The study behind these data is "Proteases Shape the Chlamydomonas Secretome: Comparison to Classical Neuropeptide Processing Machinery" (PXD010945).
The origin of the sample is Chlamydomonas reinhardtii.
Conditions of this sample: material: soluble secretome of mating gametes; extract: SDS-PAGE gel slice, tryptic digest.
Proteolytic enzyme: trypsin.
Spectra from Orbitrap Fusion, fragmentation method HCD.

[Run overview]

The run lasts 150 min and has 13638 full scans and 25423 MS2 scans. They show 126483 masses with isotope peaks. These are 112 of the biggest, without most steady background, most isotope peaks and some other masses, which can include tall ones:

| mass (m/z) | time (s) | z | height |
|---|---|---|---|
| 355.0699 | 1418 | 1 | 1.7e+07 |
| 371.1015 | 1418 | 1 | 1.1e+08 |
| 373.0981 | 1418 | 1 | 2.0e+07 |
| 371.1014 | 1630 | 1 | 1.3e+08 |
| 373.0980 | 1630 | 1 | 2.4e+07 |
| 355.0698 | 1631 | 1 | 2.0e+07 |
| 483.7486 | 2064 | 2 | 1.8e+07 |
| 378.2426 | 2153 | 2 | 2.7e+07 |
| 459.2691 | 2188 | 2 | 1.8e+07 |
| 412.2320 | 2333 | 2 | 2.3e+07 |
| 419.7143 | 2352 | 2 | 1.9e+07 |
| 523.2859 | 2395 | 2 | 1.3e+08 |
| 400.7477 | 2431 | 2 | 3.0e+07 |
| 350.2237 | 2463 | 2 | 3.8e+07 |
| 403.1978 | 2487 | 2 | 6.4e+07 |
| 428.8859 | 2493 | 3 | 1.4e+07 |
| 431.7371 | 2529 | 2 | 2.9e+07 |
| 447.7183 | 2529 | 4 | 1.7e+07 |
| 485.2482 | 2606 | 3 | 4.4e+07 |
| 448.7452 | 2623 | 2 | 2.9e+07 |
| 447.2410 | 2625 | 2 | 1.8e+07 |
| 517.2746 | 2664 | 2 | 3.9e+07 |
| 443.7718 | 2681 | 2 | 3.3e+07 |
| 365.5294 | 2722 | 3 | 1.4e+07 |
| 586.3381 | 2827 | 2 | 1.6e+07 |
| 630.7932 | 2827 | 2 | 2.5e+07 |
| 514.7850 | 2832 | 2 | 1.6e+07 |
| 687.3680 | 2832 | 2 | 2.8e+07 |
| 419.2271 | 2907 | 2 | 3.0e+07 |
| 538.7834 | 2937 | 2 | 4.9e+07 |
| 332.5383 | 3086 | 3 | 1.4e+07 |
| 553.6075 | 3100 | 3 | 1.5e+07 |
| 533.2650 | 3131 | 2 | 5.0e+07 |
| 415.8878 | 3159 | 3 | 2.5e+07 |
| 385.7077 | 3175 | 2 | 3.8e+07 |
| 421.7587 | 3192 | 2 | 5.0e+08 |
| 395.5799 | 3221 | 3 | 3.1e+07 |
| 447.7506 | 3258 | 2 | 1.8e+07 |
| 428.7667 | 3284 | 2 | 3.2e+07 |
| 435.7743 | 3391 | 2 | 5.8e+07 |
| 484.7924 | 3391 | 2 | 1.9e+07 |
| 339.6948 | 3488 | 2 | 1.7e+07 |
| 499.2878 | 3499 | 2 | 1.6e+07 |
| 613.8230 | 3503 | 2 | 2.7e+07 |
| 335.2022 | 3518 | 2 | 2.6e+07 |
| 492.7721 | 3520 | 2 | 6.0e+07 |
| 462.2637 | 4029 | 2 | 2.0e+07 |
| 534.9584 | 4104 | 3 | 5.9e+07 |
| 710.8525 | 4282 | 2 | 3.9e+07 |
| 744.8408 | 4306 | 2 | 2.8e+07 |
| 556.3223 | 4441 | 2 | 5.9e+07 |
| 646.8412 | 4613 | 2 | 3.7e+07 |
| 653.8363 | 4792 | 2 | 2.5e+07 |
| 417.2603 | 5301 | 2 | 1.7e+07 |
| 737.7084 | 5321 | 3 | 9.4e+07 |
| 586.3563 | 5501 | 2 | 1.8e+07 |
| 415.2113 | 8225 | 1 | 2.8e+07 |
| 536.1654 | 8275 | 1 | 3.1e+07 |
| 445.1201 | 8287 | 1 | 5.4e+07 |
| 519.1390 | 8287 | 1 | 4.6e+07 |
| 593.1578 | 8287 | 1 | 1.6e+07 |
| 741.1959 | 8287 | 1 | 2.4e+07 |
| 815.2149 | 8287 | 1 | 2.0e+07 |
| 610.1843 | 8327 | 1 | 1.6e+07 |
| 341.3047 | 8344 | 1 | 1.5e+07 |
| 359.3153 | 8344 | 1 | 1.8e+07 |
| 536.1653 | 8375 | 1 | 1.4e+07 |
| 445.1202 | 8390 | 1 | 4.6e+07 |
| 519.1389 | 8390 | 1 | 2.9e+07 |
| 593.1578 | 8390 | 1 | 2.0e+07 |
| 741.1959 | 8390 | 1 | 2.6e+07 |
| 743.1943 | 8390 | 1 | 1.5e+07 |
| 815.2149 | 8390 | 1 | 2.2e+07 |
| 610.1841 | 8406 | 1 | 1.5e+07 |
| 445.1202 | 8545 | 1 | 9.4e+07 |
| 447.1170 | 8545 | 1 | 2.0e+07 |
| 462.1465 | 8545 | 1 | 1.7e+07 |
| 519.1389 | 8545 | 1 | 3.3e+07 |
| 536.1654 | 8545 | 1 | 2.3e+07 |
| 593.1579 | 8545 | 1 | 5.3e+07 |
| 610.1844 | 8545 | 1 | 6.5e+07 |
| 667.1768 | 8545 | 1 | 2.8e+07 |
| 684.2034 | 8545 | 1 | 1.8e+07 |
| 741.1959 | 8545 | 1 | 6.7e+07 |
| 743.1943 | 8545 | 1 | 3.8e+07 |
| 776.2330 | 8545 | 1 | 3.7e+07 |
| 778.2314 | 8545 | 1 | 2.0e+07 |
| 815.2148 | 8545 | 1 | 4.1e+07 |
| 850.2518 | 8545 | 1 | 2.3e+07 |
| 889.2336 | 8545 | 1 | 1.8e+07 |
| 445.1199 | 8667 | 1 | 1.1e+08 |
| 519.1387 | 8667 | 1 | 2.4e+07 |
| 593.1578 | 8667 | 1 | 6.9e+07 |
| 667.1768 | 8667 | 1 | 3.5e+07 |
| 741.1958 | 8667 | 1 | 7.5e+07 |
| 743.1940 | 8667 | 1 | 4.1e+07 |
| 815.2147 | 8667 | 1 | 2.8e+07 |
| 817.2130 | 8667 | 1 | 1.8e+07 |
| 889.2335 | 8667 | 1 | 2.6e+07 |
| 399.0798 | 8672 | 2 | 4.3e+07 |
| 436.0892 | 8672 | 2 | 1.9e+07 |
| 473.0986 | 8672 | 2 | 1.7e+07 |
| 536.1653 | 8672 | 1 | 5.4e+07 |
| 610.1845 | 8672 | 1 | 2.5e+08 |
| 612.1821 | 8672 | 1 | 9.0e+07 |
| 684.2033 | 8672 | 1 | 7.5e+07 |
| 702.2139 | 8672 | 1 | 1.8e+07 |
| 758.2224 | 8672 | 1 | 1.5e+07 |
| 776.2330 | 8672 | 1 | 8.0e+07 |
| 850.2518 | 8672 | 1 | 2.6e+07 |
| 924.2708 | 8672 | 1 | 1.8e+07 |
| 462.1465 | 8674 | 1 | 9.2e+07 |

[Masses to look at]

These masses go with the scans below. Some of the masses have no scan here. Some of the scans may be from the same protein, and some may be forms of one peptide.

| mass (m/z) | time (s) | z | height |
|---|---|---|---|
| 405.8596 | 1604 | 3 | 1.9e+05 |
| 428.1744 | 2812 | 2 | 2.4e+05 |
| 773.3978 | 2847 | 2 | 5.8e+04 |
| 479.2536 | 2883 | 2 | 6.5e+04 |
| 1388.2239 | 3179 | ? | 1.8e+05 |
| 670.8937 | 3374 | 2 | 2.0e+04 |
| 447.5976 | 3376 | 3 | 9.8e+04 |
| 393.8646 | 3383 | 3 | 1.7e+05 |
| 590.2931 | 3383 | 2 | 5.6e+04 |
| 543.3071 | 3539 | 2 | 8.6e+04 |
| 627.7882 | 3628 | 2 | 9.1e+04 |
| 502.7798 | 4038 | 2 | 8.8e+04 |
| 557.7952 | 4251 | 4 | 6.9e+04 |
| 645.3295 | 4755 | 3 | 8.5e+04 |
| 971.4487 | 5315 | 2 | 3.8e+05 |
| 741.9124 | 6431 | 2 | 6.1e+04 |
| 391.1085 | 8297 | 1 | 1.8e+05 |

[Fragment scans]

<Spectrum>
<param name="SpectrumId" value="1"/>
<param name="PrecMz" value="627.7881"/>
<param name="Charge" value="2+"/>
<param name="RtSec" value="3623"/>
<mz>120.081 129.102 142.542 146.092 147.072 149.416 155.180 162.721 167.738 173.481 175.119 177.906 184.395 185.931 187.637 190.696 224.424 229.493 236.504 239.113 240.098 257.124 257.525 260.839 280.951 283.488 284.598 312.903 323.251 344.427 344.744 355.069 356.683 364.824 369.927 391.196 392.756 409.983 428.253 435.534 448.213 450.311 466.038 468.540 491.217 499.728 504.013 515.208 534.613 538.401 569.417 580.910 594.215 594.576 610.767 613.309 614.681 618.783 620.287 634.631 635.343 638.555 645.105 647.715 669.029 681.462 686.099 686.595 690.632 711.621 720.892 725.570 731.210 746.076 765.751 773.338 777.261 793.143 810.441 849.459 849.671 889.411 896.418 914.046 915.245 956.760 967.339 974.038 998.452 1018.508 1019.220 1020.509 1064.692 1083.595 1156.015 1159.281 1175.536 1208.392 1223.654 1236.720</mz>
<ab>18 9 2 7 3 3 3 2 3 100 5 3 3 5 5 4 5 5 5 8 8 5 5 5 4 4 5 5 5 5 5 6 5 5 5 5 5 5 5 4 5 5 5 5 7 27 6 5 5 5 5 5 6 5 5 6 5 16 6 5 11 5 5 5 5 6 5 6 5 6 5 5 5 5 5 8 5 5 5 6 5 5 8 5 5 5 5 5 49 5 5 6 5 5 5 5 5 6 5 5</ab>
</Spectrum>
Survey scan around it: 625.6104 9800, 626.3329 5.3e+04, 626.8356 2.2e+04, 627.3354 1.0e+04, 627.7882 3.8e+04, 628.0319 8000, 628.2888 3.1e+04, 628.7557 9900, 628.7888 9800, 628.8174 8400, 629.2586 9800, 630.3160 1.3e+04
Suggested sequence: QQPQC[+57.0215]GFSFR
Assignment confidence: 90%
Fragment ions:
ion	m/z
y1+	175.119
y5+	613.309
y6+	773.338
y8+	998.452
y8++	499.728
b2+	257.124
y8-NH3++	491.217
b2-H2O+	239.113
b2-NH3+	240.098
p-H2O++	618.783
immonium F	120.081

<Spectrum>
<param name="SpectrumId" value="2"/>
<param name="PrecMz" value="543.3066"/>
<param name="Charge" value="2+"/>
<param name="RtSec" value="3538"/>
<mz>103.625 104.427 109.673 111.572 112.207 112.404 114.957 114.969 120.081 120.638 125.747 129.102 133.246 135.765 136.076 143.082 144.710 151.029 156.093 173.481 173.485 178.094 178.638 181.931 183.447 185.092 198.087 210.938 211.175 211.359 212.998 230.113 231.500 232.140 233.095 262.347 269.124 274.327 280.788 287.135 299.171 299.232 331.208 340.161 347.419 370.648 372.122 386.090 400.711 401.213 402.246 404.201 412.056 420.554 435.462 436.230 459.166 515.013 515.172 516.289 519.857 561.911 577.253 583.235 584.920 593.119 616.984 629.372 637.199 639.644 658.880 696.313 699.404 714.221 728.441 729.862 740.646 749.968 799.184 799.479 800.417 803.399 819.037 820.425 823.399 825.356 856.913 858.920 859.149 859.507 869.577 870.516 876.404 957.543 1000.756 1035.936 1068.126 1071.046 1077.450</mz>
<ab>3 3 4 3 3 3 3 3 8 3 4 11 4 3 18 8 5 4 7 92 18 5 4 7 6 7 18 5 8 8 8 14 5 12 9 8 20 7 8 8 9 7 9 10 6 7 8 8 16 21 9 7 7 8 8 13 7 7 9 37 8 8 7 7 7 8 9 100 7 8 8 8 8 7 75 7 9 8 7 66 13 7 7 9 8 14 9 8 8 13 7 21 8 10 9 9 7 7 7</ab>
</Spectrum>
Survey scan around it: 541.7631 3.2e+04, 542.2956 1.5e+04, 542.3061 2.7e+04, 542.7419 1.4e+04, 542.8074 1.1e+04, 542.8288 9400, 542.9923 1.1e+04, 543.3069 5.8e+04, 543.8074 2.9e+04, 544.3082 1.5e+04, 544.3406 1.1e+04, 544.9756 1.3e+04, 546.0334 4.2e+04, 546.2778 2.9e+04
Suggested sequence: GASAAVLNAVGR
Assignment confidence: 99%
Fragment ions:
ion	m/z
y2+	232.140
y3+	331.208
y4+	402.246
y5+	516.289
y6+	629.372
y7+	728.441
y8+	799.479
y9+	870.516
y10+	957.543
b4+	287.135
b3-H2O+	198.087
b4-H2O+	269.124
b5-H2O+	340.161
int. ASA	230.113
int. LNA	299.171

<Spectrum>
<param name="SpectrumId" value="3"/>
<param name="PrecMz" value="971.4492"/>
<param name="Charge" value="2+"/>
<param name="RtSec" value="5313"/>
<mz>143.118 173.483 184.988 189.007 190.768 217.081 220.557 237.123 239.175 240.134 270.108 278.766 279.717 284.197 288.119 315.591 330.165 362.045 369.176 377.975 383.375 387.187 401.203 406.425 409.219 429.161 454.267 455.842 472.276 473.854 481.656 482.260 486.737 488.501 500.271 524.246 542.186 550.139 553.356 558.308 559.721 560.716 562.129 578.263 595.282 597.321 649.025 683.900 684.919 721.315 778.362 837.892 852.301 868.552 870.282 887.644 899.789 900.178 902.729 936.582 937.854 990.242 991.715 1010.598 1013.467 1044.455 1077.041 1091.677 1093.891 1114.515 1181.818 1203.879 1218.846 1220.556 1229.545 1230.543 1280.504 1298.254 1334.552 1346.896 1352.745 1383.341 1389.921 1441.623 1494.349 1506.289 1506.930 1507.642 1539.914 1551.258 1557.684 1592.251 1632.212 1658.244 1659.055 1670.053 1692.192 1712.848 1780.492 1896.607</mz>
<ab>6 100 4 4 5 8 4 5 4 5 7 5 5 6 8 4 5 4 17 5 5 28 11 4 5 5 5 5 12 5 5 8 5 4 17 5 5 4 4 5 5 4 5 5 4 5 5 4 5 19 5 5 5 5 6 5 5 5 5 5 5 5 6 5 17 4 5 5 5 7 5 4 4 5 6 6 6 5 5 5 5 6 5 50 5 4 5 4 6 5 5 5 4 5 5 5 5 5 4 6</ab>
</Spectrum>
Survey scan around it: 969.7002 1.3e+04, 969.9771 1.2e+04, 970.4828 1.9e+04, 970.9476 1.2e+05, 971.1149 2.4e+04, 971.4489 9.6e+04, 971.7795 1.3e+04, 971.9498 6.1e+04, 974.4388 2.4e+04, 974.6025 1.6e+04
Suggested sequence: unassigned
Part of the spectrum fits: VASEIPDDTPSSFADFSR, 2+, precursor 970.95. Ions: b4+ 387.187, y3+ 409.219, b5+ 500.271, y4+ 524.246, y5+ 595.282, b6+ 597.321, y9+ 1013.467, y10+ 1114.515, y11+ 1229.545, y13+ 1441.623

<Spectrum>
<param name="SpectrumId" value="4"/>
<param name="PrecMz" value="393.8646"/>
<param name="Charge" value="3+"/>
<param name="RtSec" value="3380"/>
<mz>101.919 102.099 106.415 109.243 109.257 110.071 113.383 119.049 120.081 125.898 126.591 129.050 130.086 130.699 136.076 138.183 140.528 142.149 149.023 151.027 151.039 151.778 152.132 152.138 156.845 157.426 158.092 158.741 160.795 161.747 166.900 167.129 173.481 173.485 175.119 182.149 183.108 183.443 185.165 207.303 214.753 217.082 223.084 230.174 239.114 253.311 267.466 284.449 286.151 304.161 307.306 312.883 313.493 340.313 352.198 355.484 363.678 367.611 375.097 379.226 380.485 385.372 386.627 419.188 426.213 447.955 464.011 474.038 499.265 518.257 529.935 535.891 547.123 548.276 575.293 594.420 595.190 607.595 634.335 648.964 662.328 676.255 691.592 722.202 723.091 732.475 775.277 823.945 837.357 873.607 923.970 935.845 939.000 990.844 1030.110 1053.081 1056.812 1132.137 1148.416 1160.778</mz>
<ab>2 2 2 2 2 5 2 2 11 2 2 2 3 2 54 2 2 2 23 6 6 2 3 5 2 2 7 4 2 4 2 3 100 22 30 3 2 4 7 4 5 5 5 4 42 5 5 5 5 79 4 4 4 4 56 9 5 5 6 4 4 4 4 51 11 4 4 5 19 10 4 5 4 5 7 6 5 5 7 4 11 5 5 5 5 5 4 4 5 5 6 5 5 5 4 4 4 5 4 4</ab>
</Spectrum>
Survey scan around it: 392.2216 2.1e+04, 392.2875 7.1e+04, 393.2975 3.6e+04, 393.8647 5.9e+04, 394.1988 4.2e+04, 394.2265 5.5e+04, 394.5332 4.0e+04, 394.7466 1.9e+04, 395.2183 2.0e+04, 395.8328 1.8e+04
Suggested sequence: THIFYVDER
Assignment confidence: 99%
Fragment ions:
ion	m/z
y1+	175.119
y2+	304.161
y3+	419.188
y4+	518.257
b2+	239.114
b3+	352.198
b4+	499.265
b5+	662.328
y1-NH3+	158.092
y2-H2O+	286.151
a5+	634.335
immonium H	110.071
immonium F	120.081
immonium Y	136.076

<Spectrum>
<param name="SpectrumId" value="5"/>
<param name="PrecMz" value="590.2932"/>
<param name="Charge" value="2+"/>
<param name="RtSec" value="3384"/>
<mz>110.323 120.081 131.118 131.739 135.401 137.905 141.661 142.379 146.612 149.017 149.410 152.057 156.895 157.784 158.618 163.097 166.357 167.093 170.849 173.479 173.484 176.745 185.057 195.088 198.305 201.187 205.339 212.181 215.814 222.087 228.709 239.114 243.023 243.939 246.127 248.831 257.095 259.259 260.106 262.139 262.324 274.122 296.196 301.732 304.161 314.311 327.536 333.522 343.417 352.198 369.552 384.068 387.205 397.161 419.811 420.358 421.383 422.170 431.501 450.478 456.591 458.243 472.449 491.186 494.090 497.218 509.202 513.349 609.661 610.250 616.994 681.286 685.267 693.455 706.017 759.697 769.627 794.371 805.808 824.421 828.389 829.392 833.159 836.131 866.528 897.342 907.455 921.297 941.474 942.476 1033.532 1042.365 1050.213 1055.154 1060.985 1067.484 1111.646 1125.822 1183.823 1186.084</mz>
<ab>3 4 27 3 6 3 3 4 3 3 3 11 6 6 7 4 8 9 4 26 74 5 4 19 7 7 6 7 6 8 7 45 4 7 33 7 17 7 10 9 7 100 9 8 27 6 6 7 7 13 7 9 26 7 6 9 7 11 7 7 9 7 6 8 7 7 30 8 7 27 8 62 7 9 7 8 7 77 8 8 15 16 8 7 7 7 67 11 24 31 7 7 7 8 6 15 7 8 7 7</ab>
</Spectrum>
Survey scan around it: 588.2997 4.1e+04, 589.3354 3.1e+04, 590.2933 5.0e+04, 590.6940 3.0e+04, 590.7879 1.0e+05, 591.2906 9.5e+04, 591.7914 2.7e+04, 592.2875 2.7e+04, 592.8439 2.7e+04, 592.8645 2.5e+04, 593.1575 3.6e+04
Same neutral mass as scan 4, at another charge and at about the same time. The peaks in common include that scan's b2+, b3+ and y2+.
Suggested sequence: THIFYVDER
Assignment confidence: 90%
Fragment ions:
ion	m/z
y2+	304.161
y6+	828.389
y7+	941.474
b2+	239.114
b3+	352.198
immonium F	120.081
y6+ isotope	829.392
Probably mixed in: IC[+57.0215]IIATSC[+57.0215]DK, 2+, precursor 590.79. Ions: y2+ 262.139, b2+ 274.122, b3+ 387.205, y3+ 422.170, y4+ 509.202, y5+ 610.250, y6+ 681.286, y7+ 794.371, y8+ 907.455, y9+ 1067.484

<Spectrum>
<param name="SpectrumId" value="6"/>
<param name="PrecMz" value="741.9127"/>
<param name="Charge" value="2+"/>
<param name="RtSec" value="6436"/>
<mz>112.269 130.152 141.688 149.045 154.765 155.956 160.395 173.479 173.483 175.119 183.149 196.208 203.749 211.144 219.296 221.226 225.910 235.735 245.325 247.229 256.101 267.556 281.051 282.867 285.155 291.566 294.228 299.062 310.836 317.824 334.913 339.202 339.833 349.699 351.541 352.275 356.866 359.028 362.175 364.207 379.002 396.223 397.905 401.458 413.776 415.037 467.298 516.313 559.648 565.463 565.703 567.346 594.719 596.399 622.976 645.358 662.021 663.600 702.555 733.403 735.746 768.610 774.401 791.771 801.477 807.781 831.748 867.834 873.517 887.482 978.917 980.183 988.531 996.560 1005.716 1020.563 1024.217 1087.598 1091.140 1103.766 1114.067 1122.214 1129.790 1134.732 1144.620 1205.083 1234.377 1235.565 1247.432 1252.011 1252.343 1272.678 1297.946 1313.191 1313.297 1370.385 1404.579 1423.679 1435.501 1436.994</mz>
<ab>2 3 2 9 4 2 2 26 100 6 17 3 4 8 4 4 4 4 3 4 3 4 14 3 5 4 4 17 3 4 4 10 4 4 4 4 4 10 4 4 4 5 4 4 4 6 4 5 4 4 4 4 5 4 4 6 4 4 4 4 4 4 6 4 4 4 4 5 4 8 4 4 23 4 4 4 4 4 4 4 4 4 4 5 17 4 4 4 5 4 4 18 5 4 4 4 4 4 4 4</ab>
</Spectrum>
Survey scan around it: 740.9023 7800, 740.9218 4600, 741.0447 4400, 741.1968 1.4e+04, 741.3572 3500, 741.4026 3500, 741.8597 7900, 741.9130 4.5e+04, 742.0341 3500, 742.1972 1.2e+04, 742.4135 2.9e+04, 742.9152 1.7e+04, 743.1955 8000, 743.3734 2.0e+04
Suggested sequence: PIQGVTLEELIDR
Assignment confidence: 99%
Fragment ions:
ion	m/z
y1+	175.119
y4+	516.313
y5+	645.358
y6+	774.401
y7+	887.482
y8+	988.531
y9+	1087.598
y10+	1144.620
y11+	1272.678
b2+	211.144
b3+	339.202
b4+	396.223
a2+	183.149
p-NH3++	733.403
int. QGV	285.155

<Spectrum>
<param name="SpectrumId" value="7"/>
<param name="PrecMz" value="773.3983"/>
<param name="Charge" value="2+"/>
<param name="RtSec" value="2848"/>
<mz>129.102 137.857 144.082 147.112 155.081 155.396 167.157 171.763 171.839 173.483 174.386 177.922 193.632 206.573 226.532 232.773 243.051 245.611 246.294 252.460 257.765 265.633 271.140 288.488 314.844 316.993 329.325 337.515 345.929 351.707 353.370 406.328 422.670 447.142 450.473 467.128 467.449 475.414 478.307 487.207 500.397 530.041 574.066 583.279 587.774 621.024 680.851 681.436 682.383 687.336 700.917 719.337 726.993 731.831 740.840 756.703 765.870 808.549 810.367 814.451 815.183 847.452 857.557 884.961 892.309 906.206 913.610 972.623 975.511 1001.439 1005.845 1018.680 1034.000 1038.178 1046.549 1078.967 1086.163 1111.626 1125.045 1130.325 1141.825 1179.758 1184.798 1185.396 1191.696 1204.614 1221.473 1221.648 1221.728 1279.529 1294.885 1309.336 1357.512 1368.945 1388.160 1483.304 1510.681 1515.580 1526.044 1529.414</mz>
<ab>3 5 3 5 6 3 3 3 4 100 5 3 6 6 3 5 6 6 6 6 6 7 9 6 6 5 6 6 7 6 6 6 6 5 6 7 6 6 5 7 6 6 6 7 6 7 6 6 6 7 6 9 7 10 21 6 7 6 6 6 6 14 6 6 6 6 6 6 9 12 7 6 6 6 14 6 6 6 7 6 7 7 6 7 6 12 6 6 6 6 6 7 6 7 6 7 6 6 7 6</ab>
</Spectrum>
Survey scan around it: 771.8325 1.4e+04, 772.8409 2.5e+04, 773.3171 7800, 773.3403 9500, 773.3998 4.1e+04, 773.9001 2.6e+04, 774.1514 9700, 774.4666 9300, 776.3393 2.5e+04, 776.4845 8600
Suggested sequence: AGAAASAAQSTAAAAVEK
Assignment confidence: 90%
Fragment ions:
ion	m/z
y1+	147.112
y9+	847.452
y10+	975.511
y11+	1046.549
y13+	1204.614
b4+	271.140
y1-H2O+	129.102

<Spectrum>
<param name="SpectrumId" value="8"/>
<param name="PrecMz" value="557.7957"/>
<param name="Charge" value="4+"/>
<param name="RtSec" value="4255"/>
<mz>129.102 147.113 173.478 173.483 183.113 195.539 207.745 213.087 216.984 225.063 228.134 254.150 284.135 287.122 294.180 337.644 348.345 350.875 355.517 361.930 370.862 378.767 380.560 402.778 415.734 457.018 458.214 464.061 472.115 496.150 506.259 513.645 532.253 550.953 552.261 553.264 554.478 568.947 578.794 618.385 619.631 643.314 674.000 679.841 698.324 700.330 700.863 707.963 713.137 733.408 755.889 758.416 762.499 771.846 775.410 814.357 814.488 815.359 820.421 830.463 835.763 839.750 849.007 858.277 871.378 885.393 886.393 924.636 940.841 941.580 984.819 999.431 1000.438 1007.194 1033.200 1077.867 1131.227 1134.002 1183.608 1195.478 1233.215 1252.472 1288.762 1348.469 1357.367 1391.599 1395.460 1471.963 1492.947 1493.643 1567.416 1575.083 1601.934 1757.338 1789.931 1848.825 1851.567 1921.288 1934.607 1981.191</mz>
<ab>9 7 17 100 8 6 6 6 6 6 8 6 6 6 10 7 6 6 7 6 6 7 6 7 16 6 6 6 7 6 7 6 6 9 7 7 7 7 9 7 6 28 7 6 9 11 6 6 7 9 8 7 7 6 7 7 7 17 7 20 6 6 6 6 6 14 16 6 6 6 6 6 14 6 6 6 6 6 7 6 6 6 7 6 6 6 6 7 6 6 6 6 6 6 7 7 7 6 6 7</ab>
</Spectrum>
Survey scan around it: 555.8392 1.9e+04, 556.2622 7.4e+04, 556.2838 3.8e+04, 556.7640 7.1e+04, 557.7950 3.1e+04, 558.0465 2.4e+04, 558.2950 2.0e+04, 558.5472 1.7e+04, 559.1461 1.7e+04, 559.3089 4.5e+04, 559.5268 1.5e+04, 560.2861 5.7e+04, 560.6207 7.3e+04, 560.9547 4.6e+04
Suggested sequence: KVSASVATHM[+15.9949]QELPDLTGSIK
Assignment confidence: 90%
Fragment ions:
ion	m/z
y1+	147.113
y6+	618.385
y7+	733.408
y8+	830.463
y8++	415.734
b11++	578.794
b12++	643.314
y1-H2O+	129.102
b5-H2O++	228.134

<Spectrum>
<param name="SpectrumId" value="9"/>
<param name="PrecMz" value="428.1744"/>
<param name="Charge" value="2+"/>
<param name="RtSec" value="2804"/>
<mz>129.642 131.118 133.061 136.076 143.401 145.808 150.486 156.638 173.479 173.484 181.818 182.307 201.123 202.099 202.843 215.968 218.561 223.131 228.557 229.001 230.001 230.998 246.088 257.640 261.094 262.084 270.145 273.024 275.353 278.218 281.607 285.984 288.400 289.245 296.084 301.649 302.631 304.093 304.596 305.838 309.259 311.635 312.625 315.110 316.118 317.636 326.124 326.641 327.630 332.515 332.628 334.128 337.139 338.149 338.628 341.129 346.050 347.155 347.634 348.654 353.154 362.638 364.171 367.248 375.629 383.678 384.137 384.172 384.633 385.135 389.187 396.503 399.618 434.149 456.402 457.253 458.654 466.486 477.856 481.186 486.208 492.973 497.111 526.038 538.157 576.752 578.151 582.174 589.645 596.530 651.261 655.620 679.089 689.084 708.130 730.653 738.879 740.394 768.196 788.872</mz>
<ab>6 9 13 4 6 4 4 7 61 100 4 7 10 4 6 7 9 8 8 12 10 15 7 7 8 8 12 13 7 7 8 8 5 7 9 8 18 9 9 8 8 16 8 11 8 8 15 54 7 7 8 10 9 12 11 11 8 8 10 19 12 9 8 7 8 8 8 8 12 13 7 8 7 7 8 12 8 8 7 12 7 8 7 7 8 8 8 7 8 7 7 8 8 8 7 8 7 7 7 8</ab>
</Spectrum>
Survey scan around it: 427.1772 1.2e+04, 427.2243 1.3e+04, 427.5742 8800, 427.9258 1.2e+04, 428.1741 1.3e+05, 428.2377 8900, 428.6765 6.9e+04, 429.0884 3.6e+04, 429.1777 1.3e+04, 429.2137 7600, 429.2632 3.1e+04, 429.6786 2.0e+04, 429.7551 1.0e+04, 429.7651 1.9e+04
Suggested sequence: unidentified

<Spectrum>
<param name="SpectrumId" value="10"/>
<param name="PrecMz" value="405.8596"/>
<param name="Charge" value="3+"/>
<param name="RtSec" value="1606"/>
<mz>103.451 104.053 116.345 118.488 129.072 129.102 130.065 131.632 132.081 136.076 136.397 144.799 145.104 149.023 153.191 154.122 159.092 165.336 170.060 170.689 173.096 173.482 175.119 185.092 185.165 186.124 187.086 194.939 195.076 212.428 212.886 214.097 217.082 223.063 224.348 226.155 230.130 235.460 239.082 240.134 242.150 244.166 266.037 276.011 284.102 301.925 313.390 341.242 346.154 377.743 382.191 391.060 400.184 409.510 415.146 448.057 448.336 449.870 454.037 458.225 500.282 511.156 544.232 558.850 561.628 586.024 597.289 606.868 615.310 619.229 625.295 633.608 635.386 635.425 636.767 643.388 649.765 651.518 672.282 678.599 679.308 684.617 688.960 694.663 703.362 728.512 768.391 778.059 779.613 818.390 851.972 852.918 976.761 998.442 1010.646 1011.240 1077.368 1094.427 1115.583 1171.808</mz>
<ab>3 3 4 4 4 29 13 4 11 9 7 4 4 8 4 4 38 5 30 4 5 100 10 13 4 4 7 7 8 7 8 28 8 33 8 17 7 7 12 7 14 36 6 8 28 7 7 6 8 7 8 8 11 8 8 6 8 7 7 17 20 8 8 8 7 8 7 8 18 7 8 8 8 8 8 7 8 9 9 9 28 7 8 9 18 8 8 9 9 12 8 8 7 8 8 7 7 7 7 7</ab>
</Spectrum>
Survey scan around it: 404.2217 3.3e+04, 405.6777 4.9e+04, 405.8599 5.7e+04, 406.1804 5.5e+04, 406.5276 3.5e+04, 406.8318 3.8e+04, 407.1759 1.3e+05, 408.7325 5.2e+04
Suggested sequence: WNPDSDEKPK
Assignment confidence: 90%
Fragment ions:
ion	m/z
y2+	244.166
y6+	703.362
y7+	818.390
y8++	458.225
y1-H2O+	129.102
y2-H2O+	226.155
y4-H2O++	242.150
b2-NH3+	284.102
p-NH3+++	400.184
immonium W	159.092

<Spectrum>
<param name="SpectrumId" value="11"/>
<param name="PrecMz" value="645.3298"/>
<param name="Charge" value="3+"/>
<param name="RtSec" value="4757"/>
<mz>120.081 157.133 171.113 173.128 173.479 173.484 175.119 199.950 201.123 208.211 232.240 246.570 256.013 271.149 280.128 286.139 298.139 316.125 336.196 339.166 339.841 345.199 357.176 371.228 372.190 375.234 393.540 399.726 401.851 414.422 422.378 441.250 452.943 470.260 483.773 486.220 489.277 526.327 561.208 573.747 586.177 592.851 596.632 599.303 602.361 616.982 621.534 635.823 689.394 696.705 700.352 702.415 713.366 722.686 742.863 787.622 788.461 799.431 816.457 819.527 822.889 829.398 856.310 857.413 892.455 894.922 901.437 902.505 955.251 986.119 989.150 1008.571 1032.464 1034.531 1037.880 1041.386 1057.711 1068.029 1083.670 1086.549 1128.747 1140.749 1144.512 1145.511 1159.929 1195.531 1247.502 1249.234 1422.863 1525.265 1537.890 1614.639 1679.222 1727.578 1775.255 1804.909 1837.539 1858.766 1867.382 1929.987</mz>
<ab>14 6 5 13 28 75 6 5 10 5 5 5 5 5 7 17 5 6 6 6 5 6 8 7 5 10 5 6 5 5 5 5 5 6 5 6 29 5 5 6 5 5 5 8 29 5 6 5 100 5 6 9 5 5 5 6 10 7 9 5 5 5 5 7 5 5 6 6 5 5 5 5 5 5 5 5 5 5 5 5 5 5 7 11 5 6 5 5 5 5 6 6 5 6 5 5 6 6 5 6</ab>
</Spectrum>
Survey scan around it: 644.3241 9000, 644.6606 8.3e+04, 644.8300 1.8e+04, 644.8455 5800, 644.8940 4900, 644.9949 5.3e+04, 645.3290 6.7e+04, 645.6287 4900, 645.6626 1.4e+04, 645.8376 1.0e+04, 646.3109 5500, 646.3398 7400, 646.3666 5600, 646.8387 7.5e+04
Suggested sequence: unknown
Part of the spectrum fits: IGDLAETEGSGNVSLNSIR, 3+, precursor 644.66. Ions: b2+ 171.113, y1+ 175.119, b3+ 286.139, y3+ 375.234, b5+ 470.260, y4+ 489.277, b6+ 599.303, y5+ 602.361, y6+ 689.394, b7+ 700.352, y7+ 788.461, b8+ 829.398, y8+ 902.505, b12+ 1144.512

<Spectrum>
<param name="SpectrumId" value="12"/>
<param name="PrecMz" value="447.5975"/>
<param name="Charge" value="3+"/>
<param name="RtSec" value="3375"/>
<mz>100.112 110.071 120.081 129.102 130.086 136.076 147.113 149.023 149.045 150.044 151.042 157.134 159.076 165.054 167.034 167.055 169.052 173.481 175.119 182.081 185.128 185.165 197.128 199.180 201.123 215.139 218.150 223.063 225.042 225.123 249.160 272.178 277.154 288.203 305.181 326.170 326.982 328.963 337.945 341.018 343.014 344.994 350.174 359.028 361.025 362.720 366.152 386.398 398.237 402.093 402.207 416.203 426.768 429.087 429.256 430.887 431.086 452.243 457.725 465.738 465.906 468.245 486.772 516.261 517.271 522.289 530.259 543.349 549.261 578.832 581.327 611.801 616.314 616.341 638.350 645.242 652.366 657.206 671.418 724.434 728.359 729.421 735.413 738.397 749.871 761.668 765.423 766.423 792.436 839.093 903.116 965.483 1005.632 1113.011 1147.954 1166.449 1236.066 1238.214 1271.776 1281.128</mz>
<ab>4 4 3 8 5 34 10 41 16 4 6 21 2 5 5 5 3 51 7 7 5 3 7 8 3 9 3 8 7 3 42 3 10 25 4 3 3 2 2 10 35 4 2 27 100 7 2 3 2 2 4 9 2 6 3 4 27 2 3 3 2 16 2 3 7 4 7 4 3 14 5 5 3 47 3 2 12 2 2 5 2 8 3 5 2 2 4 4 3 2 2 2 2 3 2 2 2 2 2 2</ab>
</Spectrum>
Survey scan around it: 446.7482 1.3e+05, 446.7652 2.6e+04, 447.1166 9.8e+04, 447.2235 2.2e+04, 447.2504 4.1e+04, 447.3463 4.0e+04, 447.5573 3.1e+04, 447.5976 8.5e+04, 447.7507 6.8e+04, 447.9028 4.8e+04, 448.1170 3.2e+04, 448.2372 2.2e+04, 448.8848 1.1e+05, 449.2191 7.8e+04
Suggested sequence: ALLADKDAPTVVK
Assignment confidence: 90%
Fragment ions:
ion	m/z
y1+	147.113
y5+	543.349
y5++	272.178
y7+	729.421
y8++	429.256
y9++	486.772
y10++	522.289
y11++	578.832
b2+	185.128
y1-H2O+	129.102
y1-NH3+	130.086
y4-NH3++	215.139
a2+	157.134

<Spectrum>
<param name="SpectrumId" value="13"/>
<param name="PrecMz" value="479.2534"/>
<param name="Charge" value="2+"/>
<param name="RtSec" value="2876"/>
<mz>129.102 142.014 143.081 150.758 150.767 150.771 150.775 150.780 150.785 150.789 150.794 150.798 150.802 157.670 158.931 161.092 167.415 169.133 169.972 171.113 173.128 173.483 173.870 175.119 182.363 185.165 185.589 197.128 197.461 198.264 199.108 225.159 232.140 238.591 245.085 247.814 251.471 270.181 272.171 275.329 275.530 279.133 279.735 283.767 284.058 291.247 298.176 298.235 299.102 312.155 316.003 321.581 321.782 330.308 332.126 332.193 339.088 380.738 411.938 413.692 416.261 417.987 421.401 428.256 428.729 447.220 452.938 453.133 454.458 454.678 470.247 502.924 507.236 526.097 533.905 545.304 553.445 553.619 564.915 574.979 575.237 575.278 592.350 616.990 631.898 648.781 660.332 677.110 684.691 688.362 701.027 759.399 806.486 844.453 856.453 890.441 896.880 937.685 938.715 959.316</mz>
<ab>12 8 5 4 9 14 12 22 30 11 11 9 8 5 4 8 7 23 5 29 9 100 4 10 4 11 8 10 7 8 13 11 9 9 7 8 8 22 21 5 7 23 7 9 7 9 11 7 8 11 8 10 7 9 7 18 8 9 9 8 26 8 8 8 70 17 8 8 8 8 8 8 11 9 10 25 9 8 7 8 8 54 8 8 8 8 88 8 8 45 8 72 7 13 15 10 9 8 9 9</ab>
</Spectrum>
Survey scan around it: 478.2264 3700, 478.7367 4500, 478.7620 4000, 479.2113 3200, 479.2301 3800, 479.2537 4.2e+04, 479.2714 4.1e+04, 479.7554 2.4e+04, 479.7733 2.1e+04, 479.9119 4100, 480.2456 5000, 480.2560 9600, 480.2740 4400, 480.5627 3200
Suggested sequence: TPVDEALGR
Assignment confidence: 99%
Fragment ions:
ion	m/z
y1+	175.119
y2+	232.140
y4+	416.261
y5+	545.304
y6+	660.332
y7+	759.399
y8+	856.453
y8++	428.729
b2+	199.108
b3+	298.176
a2+	171.113
a3+	270.181
p-H2O++	470.247
int. PVD	312.155

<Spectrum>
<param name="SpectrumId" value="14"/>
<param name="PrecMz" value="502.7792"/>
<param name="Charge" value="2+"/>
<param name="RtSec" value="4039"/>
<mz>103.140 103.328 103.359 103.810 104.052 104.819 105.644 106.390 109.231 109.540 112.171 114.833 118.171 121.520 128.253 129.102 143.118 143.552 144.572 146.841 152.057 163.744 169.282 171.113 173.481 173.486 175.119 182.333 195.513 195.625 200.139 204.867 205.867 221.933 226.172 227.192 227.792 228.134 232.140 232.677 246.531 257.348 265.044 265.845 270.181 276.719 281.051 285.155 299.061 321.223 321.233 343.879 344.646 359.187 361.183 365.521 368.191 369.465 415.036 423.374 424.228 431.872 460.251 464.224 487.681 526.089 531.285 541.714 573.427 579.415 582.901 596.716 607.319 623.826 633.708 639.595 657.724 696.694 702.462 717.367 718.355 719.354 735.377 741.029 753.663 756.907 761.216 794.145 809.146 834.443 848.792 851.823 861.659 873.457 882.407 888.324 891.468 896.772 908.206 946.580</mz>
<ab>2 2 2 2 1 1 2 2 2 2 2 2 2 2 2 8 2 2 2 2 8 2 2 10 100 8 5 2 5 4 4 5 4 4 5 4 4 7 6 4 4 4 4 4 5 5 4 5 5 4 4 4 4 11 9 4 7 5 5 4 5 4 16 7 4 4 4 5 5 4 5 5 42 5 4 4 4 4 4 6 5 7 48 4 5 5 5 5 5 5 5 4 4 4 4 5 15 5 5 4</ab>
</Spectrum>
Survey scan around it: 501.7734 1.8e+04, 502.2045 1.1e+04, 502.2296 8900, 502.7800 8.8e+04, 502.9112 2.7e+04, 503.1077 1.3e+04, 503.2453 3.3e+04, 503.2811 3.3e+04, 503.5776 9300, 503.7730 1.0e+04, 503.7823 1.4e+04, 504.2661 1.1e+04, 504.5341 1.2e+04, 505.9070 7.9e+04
Suggested sequence: LGVQFVEGR
Assignment confidence: 99%
Fragment ions:
ion	m/z
y1+	175.119
y2+	232.140
y3+	361.183
y4+	460.251
y5+	607.319
y6+	735.377
y6++	368.191
y7+	834.443
y8+	891.468
b2+	171.113
b3+	270.181
y6-H2O+	717.367
y6-NH3+	718.355
y6-H2O++	359.187
y8-H2O+	873.457
a2+	143.118
int. GVQ	285.155

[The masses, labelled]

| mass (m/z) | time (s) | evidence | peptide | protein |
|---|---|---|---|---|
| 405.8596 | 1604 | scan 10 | WNPDSDEKPK | Succinate dehydrogenase [ubiquinone] iron-sulfur subunit, mitochondrial (A8HX04) |
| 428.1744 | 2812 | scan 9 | not assigned | - |
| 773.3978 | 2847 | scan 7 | AGAAASAAQSTAAAAVEK | SMP-LTD domain-containing protein (A0A2K3E7M7) |
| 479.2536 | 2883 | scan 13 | TPVDEALGR | Uncharacterized protein (A0A2K3D1P6) |
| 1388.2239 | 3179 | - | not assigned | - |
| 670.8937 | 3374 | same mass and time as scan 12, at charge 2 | ALLADKDAPTVVK | EIF5Bbp |
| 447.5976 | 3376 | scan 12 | ALLADKDAPTVVK | EIF5Bbp |
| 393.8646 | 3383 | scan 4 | THIFYVDER | 6-phosphogluconolactonase (A0A2K3E6Y0) |
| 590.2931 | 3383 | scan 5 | THIFYVDER | 6-phosphogluconolactonase (A0A2K3E6Y0) |
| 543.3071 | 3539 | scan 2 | GASAAVLNAVGR | Uncharacterized protein (A0A2K3D1P6) |
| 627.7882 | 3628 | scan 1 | QQPQC[+57.0215]GFSFR | Uncharacterized protein (A8HN52) |
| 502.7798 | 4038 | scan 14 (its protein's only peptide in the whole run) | LGVQFVEGR | N-acetyltransferase domain-containing protein (A0A2K3E4W7) (rests on one peptide) |
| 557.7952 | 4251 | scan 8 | KVSASVATHM[+15.9949]QELPDLTGSIK | Uncharacterized protein (A8HN52) |
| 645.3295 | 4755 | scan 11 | not assigned | - |
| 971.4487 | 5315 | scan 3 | not assigned | - |
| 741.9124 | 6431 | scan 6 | PIQGVTLEELIDR | Uncharacterized protein (A8HN52) |
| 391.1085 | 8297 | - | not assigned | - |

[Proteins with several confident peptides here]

- Scans 1, 6 and 8: 3 peptides of Uncharacterized protein (CHLRE_01g047800v5, A8HN52). These scans cover residues 86-106, 167-179 and 195-204 of its 281 residues.
- Scans 2 and 13: 2 peptides of Uncharacterized protein (CHLRE_12g484500v5, A0A2K3D1P6). These scans cover residues 102-122 of its 183 residues.